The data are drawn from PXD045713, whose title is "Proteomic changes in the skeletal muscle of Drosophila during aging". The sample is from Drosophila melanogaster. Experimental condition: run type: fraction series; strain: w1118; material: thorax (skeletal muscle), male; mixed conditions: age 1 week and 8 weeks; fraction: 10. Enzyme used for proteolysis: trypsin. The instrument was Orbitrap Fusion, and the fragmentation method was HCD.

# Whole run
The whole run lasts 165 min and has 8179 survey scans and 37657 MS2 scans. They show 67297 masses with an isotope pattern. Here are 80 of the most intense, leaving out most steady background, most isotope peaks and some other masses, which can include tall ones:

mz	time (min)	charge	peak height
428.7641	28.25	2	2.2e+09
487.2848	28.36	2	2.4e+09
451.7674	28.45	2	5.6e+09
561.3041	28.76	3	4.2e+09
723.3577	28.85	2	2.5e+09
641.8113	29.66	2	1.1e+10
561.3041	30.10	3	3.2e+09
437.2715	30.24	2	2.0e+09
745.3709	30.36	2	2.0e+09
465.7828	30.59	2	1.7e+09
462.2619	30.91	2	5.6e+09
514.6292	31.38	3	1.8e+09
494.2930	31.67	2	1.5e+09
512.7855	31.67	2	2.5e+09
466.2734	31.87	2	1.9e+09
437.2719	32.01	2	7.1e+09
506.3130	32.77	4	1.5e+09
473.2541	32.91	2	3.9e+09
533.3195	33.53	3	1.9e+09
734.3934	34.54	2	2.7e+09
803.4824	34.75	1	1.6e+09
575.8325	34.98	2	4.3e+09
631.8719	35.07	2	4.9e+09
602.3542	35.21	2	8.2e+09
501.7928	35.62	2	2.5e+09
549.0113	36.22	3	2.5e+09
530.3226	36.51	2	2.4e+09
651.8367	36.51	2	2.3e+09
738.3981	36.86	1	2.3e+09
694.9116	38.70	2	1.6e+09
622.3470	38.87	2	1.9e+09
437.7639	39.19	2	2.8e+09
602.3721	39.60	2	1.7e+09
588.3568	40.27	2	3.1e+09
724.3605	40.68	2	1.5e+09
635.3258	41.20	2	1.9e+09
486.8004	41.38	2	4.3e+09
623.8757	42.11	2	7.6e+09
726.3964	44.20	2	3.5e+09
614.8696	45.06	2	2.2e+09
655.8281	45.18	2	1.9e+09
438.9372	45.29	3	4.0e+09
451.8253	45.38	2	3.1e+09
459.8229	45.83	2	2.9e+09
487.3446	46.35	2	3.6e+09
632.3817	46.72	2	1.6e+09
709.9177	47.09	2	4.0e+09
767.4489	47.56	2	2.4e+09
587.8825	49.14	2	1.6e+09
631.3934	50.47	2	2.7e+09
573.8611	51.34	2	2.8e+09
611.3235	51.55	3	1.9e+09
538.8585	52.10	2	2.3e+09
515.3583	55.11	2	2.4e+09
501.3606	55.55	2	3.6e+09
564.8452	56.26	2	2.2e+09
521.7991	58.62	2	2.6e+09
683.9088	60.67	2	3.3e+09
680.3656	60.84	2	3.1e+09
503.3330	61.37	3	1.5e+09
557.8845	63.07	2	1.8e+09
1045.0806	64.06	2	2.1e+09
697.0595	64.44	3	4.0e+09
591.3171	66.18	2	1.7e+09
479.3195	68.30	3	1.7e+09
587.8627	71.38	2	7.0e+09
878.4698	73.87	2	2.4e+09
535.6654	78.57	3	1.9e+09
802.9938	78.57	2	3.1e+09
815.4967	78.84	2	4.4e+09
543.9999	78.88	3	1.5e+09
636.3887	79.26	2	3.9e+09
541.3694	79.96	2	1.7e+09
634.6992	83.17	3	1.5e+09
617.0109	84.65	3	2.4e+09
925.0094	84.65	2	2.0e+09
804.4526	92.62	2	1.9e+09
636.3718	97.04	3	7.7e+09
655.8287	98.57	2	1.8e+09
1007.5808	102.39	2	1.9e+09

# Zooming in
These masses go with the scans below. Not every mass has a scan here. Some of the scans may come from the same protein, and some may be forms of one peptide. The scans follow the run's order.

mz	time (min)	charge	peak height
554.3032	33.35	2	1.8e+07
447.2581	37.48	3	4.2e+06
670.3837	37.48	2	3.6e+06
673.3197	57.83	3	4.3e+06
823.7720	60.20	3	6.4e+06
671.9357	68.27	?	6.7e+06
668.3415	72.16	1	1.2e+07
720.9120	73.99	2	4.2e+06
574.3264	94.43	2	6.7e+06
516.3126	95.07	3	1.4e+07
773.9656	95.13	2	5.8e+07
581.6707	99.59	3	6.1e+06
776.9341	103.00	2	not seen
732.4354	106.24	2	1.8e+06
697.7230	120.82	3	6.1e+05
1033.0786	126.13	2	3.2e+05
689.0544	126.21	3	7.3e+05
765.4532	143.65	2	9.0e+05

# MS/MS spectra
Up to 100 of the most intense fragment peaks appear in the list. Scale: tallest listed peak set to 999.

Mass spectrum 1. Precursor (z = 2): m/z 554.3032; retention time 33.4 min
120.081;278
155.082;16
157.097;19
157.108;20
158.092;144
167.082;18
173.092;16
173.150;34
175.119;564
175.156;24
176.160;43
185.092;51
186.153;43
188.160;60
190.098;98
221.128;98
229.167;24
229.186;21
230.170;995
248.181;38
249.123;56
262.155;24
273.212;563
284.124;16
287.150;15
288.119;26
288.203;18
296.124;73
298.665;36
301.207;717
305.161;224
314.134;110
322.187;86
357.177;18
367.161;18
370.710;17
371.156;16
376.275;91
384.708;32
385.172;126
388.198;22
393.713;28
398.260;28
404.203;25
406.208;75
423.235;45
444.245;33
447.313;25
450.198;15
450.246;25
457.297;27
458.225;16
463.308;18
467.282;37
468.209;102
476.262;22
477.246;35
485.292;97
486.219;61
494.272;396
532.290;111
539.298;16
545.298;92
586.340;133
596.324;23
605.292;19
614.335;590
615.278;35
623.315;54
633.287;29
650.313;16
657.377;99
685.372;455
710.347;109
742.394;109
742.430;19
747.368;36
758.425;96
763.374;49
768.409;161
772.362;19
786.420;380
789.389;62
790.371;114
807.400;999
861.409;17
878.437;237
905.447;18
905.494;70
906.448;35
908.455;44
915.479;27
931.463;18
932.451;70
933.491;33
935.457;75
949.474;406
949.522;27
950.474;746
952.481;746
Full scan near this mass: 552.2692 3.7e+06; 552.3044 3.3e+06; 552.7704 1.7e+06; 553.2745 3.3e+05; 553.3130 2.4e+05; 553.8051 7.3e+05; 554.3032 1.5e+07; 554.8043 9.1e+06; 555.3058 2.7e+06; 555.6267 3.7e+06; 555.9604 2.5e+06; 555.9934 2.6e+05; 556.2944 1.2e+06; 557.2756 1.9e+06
Best candidate: [TMT6plex]-APSEATFR
Probability: 0.99
Other possibilities: -
Protein: Neurexin 1 (Nrx-1, Q3KN41)
Marked peaks: 120.081: Imm-F; 155.082: internal AT-H2O; 157.097: internal PS-CO; 157.108: y1-H2O; 158.092: y1-NH3; 167.082: internal PS-H2O; 173.092: internal AT; 175.119: y1; 185.092: internal PS; 221.128: internal TF-CO; 230.170: intact tag; 249.123: internal TF; 273.212: a1; 288.119: internal SEA; 296.124: internal PSE-H2O; 301.207: b1; 305.161: y2-NH3; 314.134: internal PSE; 322.187: y2; 385.172: internal PSEA; 398.260: b2; 404.203: y7++; 406.208: y3-NH3; 423.235: y3; 457.297: a3; 467.282: b3-H2O; 476.262: y4-H2O; 477.246: y4-NH3; 485.292: b3; 486.219: internal PSEAT; 494.272: y4; 545.298: prec-H2O++; 586.340: a4; 596.324: b4-H2O; 614.335: b4; 623.315: y5; 633.287: internal PSEATF; 657.377: a5; 685.372: b5; 710.347: y6; 758.425: a6; 768.409: b6-H2O; 786.420: b6; 789.389: y7-H2O; 790.371: y7-NH3; 807.400: y7; 905.494: a7; 915.479: b7-H2O; 933.491: b7

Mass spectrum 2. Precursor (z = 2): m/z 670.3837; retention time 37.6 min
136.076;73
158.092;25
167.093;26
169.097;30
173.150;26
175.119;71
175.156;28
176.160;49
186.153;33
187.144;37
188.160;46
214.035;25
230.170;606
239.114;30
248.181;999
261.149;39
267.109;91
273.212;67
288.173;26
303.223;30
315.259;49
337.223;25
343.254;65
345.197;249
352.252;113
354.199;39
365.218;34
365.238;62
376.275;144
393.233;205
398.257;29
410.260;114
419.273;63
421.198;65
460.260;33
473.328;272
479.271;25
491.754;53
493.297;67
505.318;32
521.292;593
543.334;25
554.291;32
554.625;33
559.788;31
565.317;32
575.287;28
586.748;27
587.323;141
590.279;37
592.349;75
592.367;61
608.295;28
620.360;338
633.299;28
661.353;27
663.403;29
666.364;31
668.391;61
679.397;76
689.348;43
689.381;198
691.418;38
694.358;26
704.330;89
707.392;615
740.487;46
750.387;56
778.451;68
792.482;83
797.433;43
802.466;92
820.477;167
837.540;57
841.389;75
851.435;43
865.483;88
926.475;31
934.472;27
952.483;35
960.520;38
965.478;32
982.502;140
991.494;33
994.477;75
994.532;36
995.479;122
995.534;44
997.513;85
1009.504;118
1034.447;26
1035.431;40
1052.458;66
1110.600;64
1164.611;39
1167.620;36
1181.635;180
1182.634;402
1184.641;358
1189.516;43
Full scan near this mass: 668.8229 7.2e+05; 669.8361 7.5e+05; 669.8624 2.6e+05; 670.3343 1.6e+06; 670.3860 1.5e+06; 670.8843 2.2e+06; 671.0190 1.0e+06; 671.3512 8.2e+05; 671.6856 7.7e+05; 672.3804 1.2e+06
Best candidate: [TMT6plex]-IAEEYEK[TMT6plex]
Probability: 0.90
Other possibilities: -
Protein: Nedd8-activating enzyme E1 regulatory subunit (APP-BP1, Q9VTE9)
Marked peaks: 136.076: Imm-Y; 230.170: intact tag; 315.259: a1; 343.254: b1; 376.275: y1; 505.318: y2; 543.334: b3; 668.391: y3; 797.433: y4; 926.475: y5; 997.513: y6

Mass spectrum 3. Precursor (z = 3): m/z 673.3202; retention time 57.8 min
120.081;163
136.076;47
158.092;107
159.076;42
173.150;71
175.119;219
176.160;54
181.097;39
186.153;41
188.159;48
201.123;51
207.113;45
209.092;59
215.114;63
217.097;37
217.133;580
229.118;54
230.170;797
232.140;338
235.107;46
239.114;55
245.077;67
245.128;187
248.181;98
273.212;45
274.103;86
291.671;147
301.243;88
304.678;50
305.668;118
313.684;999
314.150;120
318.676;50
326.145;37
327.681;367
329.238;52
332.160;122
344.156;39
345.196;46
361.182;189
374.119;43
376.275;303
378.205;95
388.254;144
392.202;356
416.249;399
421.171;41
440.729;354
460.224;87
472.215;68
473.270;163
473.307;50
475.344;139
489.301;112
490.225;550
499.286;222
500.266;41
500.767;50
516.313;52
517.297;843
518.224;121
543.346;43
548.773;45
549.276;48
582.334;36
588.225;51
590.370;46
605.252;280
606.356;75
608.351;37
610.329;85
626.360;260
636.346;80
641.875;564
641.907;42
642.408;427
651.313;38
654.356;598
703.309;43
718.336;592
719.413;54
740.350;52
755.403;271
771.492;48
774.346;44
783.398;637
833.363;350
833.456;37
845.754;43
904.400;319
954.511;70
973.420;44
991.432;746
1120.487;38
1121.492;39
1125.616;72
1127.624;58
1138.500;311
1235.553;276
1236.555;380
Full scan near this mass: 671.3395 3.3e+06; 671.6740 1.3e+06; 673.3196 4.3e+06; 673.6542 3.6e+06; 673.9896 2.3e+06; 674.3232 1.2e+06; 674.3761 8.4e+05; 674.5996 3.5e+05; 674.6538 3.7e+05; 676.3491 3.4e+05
Best candidate: [TMT6plex]-WTHEPFSADIDEEGR
Probability: 0.99
Other possibilities: -
Protein: N-acyl-aliphatic-L-amino acid amidohydrolase (CG6738, Q8MRB5)
Marked peaks: 120.081: Imm-F; 158.092: y1-NH3; 159.076: internal SA; 175.119: y1; 181.097: y3++; 201.123: internal DI-CO; 207.113: internal FS-CO; 215.114: y2-NH3; 217.097: internal FS-H2O; 217.133: internal PF-CO; 229.118: internal DI; 230.170: intact tag; 232.140: y2; 235.107: internal FS; 239.114: internal TH; 245.077: internal DE; 245.128: internal PF; 274.103: internal SAD; 314.150: internal PFS-H2O; 318.676: b3-H2O++; 327.681: b3++; 332.160: internal PFS; 344.156: y3-NH3; 361.182: y3; 374.119: internal DEE; 388.254: a1; 392.202: b4++; 416.249: b1; 421.171: internal FSAD; 440.729: b5++; 472.215: y4-H2O; 489.301: a2; 490.225: y4; 499.286: b2-H2O; 517.297: b2; 518.224: internal PFSAD; 548.773: b7-H2O++; 549.276: b7-H2O++ isotope; 588.225: y5-NH3; 605.252: y5; 626.360: a3; 636.346: b3-H2O; 654.356: b3; 718.336: y6; 755.403: a4; 783.398: b4; 833.363: y7; 904.400: y8; 973.420: y9-H2O; 991.432: y9; 1120.487: y10-H2O; 1121.492: y10-H2O isotope; 1138.500: y10; 1235.553: y11; 1236.555: y11 isotope

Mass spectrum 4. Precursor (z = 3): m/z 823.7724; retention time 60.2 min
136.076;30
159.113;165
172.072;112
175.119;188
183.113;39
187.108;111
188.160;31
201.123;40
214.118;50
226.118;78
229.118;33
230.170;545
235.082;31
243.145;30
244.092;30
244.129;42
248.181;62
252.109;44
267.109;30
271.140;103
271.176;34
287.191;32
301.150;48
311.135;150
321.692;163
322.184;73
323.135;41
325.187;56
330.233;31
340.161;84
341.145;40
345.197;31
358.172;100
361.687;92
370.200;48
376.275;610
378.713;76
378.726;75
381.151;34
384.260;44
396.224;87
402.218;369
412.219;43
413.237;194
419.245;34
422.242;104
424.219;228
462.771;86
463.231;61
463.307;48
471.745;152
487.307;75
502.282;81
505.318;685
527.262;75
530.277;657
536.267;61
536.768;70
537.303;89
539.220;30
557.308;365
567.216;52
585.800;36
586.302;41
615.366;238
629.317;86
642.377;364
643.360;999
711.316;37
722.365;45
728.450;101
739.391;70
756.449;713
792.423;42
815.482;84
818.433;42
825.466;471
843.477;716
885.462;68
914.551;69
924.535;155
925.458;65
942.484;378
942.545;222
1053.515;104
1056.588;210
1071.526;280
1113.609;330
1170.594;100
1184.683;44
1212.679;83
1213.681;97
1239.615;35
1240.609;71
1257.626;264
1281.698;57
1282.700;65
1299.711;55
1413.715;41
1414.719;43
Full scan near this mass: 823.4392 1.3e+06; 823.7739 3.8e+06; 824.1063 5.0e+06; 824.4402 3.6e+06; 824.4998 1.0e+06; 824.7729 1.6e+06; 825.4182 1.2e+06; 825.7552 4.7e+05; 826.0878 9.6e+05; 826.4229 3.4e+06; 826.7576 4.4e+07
Best candidate: [TMT6plex]-GDQLLSVNGVSVEGENHEK[TMT6plex]
Probability: 0.99
Other possibilities: -
Protein: Protein lin-7 homolog (veli, Q8IMT8)
Marked peaks: 159.113: internal SV-CO; 172.072: internal NG; 183.113: internal LS-H2O; 187.108: internal SV; 201.123: internal LS; 214.118: internal VN; 226.118: internal GVS-H2O; 229.118: internal VE; 230.170: intact tag; 244.092: internal DQ; 244.129: internal GVS; 252.109: internal NH; 267.109: internal HE; 271.140: internal VNG; 287.191: b1; 301.150: internal SVN; 321.692: y3++; 358.172: internal SVNG; 370.200: y4-NH3++; 376.275: y1; 378.713: y4++; 381.151: internal ENH; 402.218: b2; 463.231: y6-NH3++; 471.745: y6++; 487.307: y2-H2O; 502.282: a3; 505.318: y2; 527.262: y7-H2O++; 530.277: b3; 536.267: y7++; 536.768: y7++ isotope; 585.800: y8++; 586.302: y8++ isotope; 615.366: a4; 629.317: y9++; 642.377: y3; 643.360: b4; 728.450: a5; 739.391: y4-NH3; 756.449: b5; 815.482: a6; 825.466: b6-H2O; 843.477: b6; 885.462: y5; 914.551: a7; 924.535: b7-H2O; 925.458: y6-NH3; 942.484: y6; 942.545: b7; 1053.515: y7-H2O; 1056.588: b8; 1071.526: y7; 1113.609: b9; 1170.594: y8; 1184.683: a10; 1212.679: b10; 1213.681: b10 isotope; 1239.615: y9-H2O; 1240.609: y9-NH3; 1257.626: y9; 1281.698: b11-H2O; 1282.700: b11-H2O isotope; 1299.711: b11; 1413.715: y11; 1414.719: y11 isotope

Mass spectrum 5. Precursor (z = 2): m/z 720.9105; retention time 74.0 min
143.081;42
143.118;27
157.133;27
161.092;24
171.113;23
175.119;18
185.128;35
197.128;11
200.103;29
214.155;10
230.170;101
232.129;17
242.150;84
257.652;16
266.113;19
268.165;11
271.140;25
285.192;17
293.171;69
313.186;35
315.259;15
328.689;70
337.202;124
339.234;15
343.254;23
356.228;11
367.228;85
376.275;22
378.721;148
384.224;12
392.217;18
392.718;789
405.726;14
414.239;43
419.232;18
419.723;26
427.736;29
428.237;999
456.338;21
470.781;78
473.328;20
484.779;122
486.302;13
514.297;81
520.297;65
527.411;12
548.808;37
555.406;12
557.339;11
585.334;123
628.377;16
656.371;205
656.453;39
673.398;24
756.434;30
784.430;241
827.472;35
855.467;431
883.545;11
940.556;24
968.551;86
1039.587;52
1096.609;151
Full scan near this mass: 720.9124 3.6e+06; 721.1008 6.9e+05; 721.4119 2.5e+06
Best candidate: [TMT6plex]-HFAAQAIAGIAAA
Probability: 0.99
Other possibilities: -
Protein: Serine/threonine-protein phosphatase PP2A 65 kDa regulatory subunit (Pp2A-29B, P36179)
Marked peaks: 143.081: y2-H2O; 143.118: internal GI-CO; 157.133: internal AI-CO; 161.092: y2; 171.113: internal GI; 185.128: internal AI; 200.103: internal AQ; 230.170: intact tag; 232.129: y3; 242.150: internal IAG; 271.140: internal AAQ; 313.186: internal QAI; 339.234: a1; 367.228: b1; 384.224: internal AQAI; 419.232: b6-H2O++; 419.723: b6-NH3++; 428.237: b6++; 484.779: b7++; 486.302: a2; 514.297: b2; 520.297: b8++; 548.808: b9++; 557.339: a3; 585.334: b3; 628.377: a4; 656.371: b4; 756.434: a5; 784.430: b5; 827.472: a6; 855.467: b6; 940.556: a7; 968.551: b7; 1039.587: b8; 1096.609: b9

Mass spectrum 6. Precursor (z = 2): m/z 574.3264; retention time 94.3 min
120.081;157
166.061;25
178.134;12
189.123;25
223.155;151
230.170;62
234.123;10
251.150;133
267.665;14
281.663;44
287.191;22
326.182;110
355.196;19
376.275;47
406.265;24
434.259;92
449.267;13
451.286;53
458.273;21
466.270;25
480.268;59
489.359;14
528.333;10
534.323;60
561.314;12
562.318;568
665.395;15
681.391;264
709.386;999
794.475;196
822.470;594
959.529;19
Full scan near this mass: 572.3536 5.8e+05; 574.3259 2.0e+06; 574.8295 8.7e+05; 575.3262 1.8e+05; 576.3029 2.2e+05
Best candidate: [TMT6plex]-GFQFIHIG
Probability: 0.99
Other possibilities: -
Protein: RH70154p (CG9928, Q8SY60)
Marked peaks: 120.081: Imm-F; 189.123: y2; 223.155: internal IH-CO; 230.170: intact tag; 251.150: internal IH; 287.191: b1; 326.182: y3; 406.265: a2; 434.259: b2; 480.268: b6++; 534.323: a3; 562.318: b3; 681.391: a4; 709.386: b4; 794.475: a5; 822.470: b5; 959.529: b6

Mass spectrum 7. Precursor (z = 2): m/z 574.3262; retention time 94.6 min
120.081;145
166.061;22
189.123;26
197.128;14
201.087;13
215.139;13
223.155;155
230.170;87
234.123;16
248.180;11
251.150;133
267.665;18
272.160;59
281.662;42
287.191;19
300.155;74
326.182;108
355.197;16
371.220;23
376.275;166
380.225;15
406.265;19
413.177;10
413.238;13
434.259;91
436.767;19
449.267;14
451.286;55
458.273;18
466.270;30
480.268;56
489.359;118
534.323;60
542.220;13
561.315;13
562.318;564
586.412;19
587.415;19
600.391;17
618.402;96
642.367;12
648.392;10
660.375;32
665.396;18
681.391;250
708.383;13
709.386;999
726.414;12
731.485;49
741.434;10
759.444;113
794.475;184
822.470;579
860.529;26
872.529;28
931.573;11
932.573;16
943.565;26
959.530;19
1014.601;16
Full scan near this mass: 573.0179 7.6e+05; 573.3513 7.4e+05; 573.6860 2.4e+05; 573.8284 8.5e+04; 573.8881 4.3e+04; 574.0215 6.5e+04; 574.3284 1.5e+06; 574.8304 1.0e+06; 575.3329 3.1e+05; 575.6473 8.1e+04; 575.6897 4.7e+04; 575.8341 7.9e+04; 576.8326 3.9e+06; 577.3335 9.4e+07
Same precursor as scan 6 and at about the same time. The peaks in common include that scan's b2, b3, b4, b5, b6, b6++, y2 and y3.
Best candidate: [TMT6plex]-GFQFIHIG
Probability: 0.95
Other possibilities: -
Protein: RH70154p (CG9928, Q8SY60)
Marked peaks: 120.081: Imm-F; 189.123: y2; 223.155: internal IH-CO; 230.170: intact tag; 251.150: internal IH; 287.191: b1; 326.182: y3; 406.265: a2; 434.259: b2; 480.268: b6++; 534.323: a3; 562.318: b3; 681.391: a4; 709.386: b4; 794.475: a5; 822.470: b5; 959.530: b6

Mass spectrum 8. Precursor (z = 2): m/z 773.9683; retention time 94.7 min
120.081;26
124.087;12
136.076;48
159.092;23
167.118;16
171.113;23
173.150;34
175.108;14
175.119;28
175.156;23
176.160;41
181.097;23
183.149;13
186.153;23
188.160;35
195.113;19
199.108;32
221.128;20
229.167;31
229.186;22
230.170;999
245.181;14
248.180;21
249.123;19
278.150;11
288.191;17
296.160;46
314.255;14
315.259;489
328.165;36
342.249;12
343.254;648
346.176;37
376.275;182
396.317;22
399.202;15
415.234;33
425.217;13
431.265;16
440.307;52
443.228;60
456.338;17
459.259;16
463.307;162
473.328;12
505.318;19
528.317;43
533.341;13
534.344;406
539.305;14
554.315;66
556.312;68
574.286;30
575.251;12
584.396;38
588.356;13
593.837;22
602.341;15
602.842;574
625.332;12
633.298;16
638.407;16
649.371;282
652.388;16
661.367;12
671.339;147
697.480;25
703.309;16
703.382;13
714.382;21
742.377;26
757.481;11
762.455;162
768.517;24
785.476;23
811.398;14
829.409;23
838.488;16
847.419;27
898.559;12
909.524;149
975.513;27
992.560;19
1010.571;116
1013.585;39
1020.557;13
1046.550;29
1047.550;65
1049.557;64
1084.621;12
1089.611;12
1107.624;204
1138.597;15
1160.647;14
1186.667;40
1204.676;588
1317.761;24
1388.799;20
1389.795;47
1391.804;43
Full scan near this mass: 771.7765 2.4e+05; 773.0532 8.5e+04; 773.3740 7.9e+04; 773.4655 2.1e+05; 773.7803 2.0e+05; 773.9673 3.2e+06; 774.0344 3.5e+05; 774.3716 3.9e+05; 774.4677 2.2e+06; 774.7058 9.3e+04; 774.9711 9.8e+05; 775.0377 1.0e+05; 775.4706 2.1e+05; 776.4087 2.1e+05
Best candidate: [TMT6plex]-LPPTFLDASK[TMT6plex]
Probability: 0.99
Other possibilities: -
Protein: ATP synthase subunit gamma, mitochondrial (ATPsyngamma, O01666)
Marked peaks: 120.081: Imm-F; 167.118: internal PP-CO; 171.113: internal PT-CO; 181.097: internal PT-H2O; 195.113: internal PP; 199.108: internal PT; 221.128: internal TF-CO; 230.170: intact tag; 249.123: internal TF; 278.150: internal PPT-H2O; 296.160: internal PPT; 315.259: a1; 328.165: internal PTF-H2O; 343.254: b1; 346.176: internal PTF; 376.275: y1; 440.307: b2; 443.228: internal PPTF; 459.259: internal PTFL; 463.307: y2; 534.344: y3; 554.315: y8++; 556.312: internal PPTFL; 574.286: internal PTFLD; 593.837: y9-H2O++; 602.842: y9++; 638.407: b4; 649.371: y4; 671.339: internal PPTFLD; 757.481: a5; 762.455: y5; 785.476: b5; 898.559: b6; 909.524: y6; 992.560: y7-H2O; 1010.571: y7; 1013.585: b7; 1084.621: b8; 1089.611: y8-H2O; 1107.624: y8; 1186.667: y9-H2O; 1204.676: y9

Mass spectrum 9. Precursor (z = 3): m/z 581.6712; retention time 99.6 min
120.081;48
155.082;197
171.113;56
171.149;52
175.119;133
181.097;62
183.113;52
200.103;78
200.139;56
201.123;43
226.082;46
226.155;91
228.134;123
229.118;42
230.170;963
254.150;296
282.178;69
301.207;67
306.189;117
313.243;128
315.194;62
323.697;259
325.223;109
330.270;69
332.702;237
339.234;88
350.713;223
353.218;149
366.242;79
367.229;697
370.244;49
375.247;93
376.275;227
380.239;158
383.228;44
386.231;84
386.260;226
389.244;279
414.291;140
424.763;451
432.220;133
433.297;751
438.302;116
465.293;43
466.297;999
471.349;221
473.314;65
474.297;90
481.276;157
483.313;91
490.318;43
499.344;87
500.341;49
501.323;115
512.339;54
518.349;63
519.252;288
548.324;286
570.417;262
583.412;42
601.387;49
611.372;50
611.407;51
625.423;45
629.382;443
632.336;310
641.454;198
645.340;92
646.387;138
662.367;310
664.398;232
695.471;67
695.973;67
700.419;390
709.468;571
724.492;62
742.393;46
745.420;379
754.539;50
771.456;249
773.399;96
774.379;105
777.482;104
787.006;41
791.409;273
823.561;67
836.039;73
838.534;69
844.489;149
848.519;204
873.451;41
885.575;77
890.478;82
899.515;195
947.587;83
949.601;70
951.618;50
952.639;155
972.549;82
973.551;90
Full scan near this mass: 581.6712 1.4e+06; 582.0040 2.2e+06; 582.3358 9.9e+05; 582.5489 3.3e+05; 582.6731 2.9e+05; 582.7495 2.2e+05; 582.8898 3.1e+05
Best candidate: [TMT6plex]-AISQAAQVLLSGAER
Probability: 0.99
Other possibilities: -
Protein: Mediator of RNA polymerase II transcription subunit 17 (MED17, Q9VEC1)
Marked peaks: 175.119: y1; 230.170: intact tag; 301.207: b1; 414.291: b2; 432.220: y4; 483.313: b3-H2O; 501.323: b3; 519.252: y5; 601.387: a4; 611.372: b4-H2O; 629.382: b4; 632.336: y6; 700.419: b5; 745.420: y7; 771.456: b6; 844.489: y8; 899.515: b7; 972.549: y9; 973.551: y9 isotope

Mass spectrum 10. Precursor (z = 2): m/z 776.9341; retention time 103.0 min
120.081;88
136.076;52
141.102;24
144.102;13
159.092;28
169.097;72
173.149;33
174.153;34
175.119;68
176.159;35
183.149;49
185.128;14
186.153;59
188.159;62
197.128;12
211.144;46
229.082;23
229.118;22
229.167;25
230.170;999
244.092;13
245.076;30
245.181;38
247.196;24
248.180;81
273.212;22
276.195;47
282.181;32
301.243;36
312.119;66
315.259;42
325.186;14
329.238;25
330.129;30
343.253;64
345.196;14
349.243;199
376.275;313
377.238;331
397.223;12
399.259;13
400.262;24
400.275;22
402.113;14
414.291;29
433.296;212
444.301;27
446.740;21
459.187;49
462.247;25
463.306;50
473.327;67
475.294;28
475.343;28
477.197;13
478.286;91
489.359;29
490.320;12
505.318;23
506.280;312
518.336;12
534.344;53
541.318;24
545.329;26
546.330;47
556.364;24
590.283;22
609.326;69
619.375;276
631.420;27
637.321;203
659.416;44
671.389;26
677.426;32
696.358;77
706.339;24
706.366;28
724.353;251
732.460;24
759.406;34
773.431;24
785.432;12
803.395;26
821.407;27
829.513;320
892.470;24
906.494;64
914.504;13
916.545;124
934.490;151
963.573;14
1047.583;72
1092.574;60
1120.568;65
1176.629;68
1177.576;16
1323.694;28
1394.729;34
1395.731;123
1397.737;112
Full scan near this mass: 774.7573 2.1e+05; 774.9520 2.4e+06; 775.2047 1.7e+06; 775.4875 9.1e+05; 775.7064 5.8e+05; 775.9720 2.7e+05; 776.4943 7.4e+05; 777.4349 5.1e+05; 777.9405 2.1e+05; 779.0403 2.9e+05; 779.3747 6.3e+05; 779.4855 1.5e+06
Best candidate: [TMT6plex]-FEMSPIWGK[TMT6plex]
Probability: 0.99
Other possibilities: -
Protein: GH08757p (jus, Q32KC6)
Marked peaks: 120.081: Imm-F; 159.092: Imm-W; 183.149: internal PI-CO; 211.144: internal PI; 230.170: intact tag; 349.243: a1; 376.275: y1; 377.238: b1; 397.223: internal PIW; 433.296: y2; 478.286: a2; 506.280: b2; 609.326: a3; 619.375: y3; 637.321: b3; 696.358: a4; 706.339: b4-H2O; 724.353: b4; 732.460: y4; 803.395: b5-H2O; 821.407: b5; 829.513: y5; 906.494: a6; 916.545: y6; 934.490: b6; 1047.583: y7; 1092.574: a7; 1120.568: b7; 1176.629: y8

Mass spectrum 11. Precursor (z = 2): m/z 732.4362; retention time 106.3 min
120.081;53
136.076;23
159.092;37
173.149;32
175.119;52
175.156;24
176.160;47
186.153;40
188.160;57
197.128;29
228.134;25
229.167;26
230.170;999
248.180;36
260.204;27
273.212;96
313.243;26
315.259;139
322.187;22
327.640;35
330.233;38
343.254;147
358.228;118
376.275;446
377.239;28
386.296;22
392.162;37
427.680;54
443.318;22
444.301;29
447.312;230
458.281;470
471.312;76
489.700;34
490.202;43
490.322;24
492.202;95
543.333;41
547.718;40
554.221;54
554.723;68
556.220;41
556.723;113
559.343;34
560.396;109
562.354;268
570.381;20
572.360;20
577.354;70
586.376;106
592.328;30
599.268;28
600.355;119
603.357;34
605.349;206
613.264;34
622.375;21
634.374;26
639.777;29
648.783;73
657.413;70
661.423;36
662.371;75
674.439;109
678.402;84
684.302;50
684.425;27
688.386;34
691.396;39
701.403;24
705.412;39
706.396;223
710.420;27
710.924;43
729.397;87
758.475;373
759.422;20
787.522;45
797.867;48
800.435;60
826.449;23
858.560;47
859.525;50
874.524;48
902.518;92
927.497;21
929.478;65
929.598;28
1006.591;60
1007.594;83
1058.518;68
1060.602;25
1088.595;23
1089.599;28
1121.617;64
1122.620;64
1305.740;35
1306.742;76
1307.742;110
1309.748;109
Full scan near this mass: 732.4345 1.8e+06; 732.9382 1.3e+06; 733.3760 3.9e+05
Best candidate: [TMT6plex]-IDFTPVWK[TMT6plex]
Probability: 0.99
Other possibilities: -
Protein: Simjang, isoform E (simj, M9PF79)
Marked peaks: 120.081: Imm-F; 159.092: Imm-W; 230.170: intact tag; 315.259: a1; 343.254: b1; 376.275: y1; 458.281: b2; 562.354: y2; 577.354: a3; 605.349: b3; 661.423: y3; 678.402: a4; 688.386: b4-H2O; 706.396: b4; 758.475: y4; 859.525: y5; 874.524: a6; 902.518: b6; 1006.591: y6; 1060.602: a7; 1088.595: b7; 1089.599: b7 isotope; 1121.617: y7; 1122.620: y7 isotope

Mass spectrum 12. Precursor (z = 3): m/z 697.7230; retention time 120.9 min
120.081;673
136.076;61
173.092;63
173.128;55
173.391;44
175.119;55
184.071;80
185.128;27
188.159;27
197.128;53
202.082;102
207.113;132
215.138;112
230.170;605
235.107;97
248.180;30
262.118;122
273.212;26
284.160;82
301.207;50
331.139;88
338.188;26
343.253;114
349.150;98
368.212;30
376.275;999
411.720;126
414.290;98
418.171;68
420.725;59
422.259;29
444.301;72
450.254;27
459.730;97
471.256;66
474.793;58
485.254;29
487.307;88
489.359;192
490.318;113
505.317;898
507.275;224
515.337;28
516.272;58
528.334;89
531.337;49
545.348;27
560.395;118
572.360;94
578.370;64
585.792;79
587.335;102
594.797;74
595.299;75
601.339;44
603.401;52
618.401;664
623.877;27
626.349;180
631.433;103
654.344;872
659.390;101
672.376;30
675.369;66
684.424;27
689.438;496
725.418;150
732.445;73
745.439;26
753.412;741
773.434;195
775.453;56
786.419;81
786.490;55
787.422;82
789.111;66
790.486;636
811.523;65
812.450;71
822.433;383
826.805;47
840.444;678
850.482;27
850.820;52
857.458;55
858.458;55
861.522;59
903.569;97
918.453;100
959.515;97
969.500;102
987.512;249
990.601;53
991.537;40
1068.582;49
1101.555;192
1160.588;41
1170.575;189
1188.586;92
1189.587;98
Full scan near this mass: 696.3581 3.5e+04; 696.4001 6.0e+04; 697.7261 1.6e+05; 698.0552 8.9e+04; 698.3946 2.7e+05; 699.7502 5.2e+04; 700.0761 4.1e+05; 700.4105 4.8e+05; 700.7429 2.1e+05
Best candidate: [TMT6plex]-GYGFVSFNSLTALEK[TMT6plex]
Probability: 0.99
Other possibilities: -
Protein: GM17572p (CG33714-RA, C4IXV9)
Marked peaks: 120.081: Imm-F; 136.076: Imm-Y; 173.092: internal TA; 184.071: internal NS-H2O; 185.128: internal AL; 197.128: internal LT-H2O; 202.082: internal NS; 207.113: internal SF-CO; 215.138: internal LT; 230.170: intact tag; 235.107: internal SF; 262.118: internal FN; 331.139: internal SFN-H2O; 349.150: internal SFN; 376.275: y1; 422.259: a2; 450.254: b2; 487.307: y2-H2O; 505.317: y2; 507.275: b3; 618.401: y3; 626.349: a4; 654.344: b4; 689.438: y4; 725.418: a5; 753.412: b5; 790.486: y5; 812.450: y13-H2O++; 822.433: b6-H2O; 840.444: b6; 903.569: y6; 959.515: a7; 969.500: b7-H2O; 987.512: b7; 990.601: y7; 1101.555: b8; 1160.588: a9; 1170.575: b9-H2O; 1188.586: b9; 1189.587: b9 isotope

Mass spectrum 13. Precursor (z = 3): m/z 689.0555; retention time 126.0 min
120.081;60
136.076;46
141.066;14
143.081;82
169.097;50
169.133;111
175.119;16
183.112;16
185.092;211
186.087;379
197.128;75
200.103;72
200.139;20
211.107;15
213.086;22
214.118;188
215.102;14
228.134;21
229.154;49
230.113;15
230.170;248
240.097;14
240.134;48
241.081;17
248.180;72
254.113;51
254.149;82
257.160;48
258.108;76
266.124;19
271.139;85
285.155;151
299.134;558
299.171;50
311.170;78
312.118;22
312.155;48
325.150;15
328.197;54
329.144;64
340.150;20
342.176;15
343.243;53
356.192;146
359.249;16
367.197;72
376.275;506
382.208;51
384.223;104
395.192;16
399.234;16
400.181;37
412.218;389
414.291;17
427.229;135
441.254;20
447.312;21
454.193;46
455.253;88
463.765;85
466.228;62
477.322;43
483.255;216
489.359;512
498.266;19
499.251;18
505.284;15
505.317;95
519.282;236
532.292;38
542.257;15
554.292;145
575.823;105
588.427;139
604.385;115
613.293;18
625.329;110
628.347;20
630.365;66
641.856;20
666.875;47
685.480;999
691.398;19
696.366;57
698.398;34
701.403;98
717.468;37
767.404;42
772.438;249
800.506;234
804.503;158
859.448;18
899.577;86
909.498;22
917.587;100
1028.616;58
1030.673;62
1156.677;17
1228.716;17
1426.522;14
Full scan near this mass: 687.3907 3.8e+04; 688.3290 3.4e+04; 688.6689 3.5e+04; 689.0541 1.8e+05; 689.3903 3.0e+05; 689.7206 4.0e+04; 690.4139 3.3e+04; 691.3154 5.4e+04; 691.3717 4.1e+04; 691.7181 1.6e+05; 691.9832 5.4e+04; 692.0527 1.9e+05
Best candidate: [Acetyl]-AANIAAAAAAAQEVDPVLK[TMT6plex]
Probability: 0.99
Other possibilities: -
Protein: Integrator complex subunit 12 (IntS12, Q9VBB3)
Marked peaks: 143.081: internal AA; 169.133: internal PV-CO; 185.092: b2; 186.087: internal AN; 197.128: internal PV; 200.103: internal AQ; 200.139: internal NI-CO; 213.086: internal DP; 214.118: internal AAA; 215.102: internal VD; 228.134: internal NI; 230.113: internal QE-CO; 230.170: intact tag; 240.097: internal QE-H2O; 258.108: internal QE; 271.139: a3; 285.155: internal AAAA; 299.134: b3; 299.171: internal ANI; 312.155: internal VDP; 329.144: internal AQE; 342.176: internal AAAQ; 343.243: y4++; 359.249: y1-NH3; 376.275: y1; 384.223: a4; 395.192: b4-NH3; 400.181: internal AAQE; 412.218: b4; 466.228: b5-NH3; 483.255: b5; 489.359: y2; 554.292: b6; 588.427: y3; 625.329: b7; 685.480: y4; 696.366: b8; 767.404: b9; 800.506: y5; 899.577: y6; 1028.616: y7; 1156.677: y8

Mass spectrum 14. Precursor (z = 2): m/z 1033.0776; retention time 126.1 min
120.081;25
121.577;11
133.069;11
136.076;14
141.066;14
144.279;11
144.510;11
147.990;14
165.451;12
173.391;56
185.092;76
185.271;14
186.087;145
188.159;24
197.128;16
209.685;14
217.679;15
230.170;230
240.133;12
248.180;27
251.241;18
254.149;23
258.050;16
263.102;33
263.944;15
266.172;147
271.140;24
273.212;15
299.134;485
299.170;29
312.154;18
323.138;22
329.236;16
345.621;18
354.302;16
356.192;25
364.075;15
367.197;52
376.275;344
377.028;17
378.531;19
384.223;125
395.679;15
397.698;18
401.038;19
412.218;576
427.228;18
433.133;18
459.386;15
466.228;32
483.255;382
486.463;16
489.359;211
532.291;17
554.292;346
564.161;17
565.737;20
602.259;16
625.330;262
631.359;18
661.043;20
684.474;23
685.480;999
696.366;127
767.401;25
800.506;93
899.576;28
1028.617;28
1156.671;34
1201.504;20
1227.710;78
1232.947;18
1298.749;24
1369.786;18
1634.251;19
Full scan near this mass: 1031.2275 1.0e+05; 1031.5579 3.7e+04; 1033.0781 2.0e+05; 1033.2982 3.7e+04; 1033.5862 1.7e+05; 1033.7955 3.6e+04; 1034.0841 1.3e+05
The same neutral mass as scan 13, at another charge and at about the same time. Shared peaks include scan 13's b9, y1, y2, y4, y5, y6, y7 and y8.
Best candidate: [Acetyl]-AANIAAAAAAAQEVDPVLK[TMT6plex]
Probability: 0.99
Other possibilities: -
Protein: Integrator complex subunit 12 (IntS12, Q9VBB3)
Marked peaks: 185.092: b2; 186.087: internal AN; 197.128: internal PV; 230.170: intact tag; 271.140: a3; 299.134: b3; 299.170: internal ANI; 312.154: internal VDP; 376.275: y1; 384.223: a4; 412.218: b4; 466.228: b5-NH3; 483.255: b5; 489.359: y2; 554.292: b6; 625.330: b7; 685.480: y4; 696.366: b8; 767.401: b9; 800.506: y5; 899.576: y6; 1028.617: y7; 1156.671: y8; 1227.710: y9; 1298.749: y10; 1369.786: y11

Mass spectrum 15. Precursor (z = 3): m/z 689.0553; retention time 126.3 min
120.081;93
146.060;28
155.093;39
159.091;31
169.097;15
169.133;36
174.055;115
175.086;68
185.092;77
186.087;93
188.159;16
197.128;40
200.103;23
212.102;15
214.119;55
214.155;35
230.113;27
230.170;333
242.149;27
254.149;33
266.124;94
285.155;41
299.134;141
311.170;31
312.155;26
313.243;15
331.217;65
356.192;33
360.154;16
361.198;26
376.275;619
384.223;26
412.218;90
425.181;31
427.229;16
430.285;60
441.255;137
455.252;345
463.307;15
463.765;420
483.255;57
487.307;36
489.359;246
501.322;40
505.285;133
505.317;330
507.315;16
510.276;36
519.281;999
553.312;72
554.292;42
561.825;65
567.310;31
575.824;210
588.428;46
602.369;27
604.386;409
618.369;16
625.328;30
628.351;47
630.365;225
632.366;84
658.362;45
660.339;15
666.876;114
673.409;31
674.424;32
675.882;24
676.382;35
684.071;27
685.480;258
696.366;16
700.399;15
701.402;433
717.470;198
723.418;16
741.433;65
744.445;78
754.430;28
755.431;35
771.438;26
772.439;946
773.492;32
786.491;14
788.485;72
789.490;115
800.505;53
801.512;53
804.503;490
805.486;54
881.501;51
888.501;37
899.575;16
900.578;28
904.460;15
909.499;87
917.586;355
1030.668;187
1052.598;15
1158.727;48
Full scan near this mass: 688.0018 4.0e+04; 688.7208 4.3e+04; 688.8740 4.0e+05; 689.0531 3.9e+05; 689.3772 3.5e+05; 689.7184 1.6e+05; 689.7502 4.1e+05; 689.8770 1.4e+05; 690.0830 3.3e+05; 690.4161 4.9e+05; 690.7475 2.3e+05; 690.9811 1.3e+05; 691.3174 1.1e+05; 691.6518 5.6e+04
The same precursor as scan 13 and at about the same time. The peaks in common include scan 13's b7, b8, y1, y2, y3, y4, y5 and y6.
Best candidate: [Acetyl]-AANIAAAAAAAQEVDPVLK[TMT6plex]
Probability: 0.99
Other possibilities: -
Protein: Integrator complex subunit 12 (IntS12, Q9VBB3)
Marked peaks: 185.092: b2; 230.170: intact tag; 299.134: b3; 376.275: y1; 384.223: a4; 412.218: b4; 483.255: b5; 489.359: y2; 554.292: b6; 588.428: y3; 625.328: b7; 685.480: y4; 696.366: b8; 800.505: y5; 801.512: y5 isotope; 899.575: y6

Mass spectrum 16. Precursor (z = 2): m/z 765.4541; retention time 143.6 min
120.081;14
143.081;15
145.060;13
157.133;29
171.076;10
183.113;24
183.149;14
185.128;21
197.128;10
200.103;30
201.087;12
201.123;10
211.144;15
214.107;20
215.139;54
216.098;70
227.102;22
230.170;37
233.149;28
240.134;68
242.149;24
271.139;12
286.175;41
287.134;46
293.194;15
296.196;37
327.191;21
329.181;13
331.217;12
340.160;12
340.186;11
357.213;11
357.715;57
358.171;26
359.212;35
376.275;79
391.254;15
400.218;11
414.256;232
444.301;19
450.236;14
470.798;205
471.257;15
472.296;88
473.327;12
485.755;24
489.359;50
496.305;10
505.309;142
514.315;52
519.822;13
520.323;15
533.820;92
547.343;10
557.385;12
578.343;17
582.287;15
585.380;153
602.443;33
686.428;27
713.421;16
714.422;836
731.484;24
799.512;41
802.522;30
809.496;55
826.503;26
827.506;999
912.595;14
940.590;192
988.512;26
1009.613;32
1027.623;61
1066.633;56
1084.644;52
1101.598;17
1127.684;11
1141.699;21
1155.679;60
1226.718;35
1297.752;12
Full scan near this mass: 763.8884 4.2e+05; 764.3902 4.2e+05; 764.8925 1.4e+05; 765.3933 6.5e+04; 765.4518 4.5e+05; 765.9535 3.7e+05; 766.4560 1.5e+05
Best candidate: [TMT6plex]-ELIEIISGAAALT
Probability: 0.99
Other possibilities: -
Protein: ATP synthase subunit gamma, mitochondrial (ATPsyngamma, O01666)
Marked peaks: 143.081: internal AA; 145.060: internal SG; 157.133: internal AL-CO; 183.113: internal IS-H2O; 185.128: internal AL; 200.103: internal GAA; 201.123: internal IS; 215.139: y2-H2O; 216.098: internal SGA; 230.170: intact tag; 233.149: y2; 271.139: internal GAAA; 286.175: y3-H2O; 287.134: internal SGAA; 329.181: internal ISGA; 331.217: a1; 357.213: y4-H2O; 359.212: b1; 444.301: a2; 472.296: b2; 557.385: a3; 585.380: b3; 686.428: a4; 714.422: b4; 799.512: a5; 809.496: b5-H2O; 827.506: b5; 912.595: a6; 940.590: b6; 1009.613: b7-H2O; 1027.623: b7; 1066.633: b8-H2O; 1084.644: b8; 1127.684: a9; 1155.679: b9; 1226.718: b10; 1297.752: b11

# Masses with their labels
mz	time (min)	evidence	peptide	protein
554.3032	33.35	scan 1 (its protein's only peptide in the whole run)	[TMT6plex]-APSEATFR	Nrx-1 (rests on one peptide)
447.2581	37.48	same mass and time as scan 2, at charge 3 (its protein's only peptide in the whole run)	[TMT6plex]-IAEEYEK[TMT6plex]	APP-BP1 (rests on one peptide)
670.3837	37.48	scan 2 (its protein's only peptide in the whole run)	[TMT6plex]-IAEEYEK[TMT6plex]	APP-BP1 (rests on one peptide)
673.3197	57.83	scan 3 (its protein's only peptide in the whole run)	[TMT6plex]-WTHEPFSADIDEEGR	N-acyl-aliphatic-L-amino acid amidohydrolase (Q8MRB5) (rests on one peptide)
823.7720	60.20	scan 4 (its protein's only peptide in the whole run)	[TMT6plex]-GDQLLSVNGVSVEGENHEK[TMT6plex]	veli (rests on one peptide)
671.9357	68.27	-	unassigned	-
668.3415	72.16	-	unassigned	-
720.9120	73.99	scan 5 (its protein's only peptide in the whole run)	[TMT6plex]-HFAAQAIAGIAAA	Pp2A-29B (rests on one peptide)
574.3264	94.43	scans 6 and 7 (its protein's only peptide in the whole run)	[TMT6plex]-GFQFIHIG	RH70154p (Q8SY60) (rests on one peptide)
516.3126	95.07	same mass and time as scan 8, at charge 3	[TMT6plex]-LPPTFLDASK[TMT6plex]	ATPsyngamma
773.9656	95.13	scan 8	[TMT6plex]-LPPTFLDASK[TMT6plex]	ATPsyngamma
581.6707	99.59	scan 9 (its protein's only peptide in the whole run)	[TMT6plex]-AISQAAQVLLSGAER	MED17 (rests on one peptide)
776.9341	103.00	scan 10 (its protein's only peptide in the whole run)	[TMT6plex]-FEMSPIWGK[TMT6plex]	jus (rests on one peptide)
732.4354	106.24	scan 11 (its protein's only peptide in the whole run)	[TMT6plex]-IDFTPVWK[TMT6plex]	simj (rests on one peptide)
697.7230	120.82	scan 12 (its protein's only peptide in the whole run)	[TMT6plex]-GYGFVSFNSLTALEK[TMT6plex]	GM17572p (C4IXV9) (rests on one peptide)
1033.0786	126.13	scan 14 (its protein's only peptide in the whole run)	[Acetyl]-AANIAAAAAAAQEVDPVLK[TMT6plex]	IntS12 (rests on one peptide)
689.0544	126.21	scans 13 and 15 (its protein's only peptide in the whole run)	[Acetyl]-AANIAAAAAAAQEVDPVLK[TMT6plex]	IntS12 (rests on one peptide)
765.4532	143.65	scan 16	[TMT6plex]-ELIEIISGAAALT	ATPsyngamma

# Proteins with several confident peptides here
- Scans 8 and 16: 2 peptides of ATP synthase subunit gamma, mitochondrial (ATPsyngamma, O01666). These scans cover residues 158-167 and 285-297 of its 297 residues.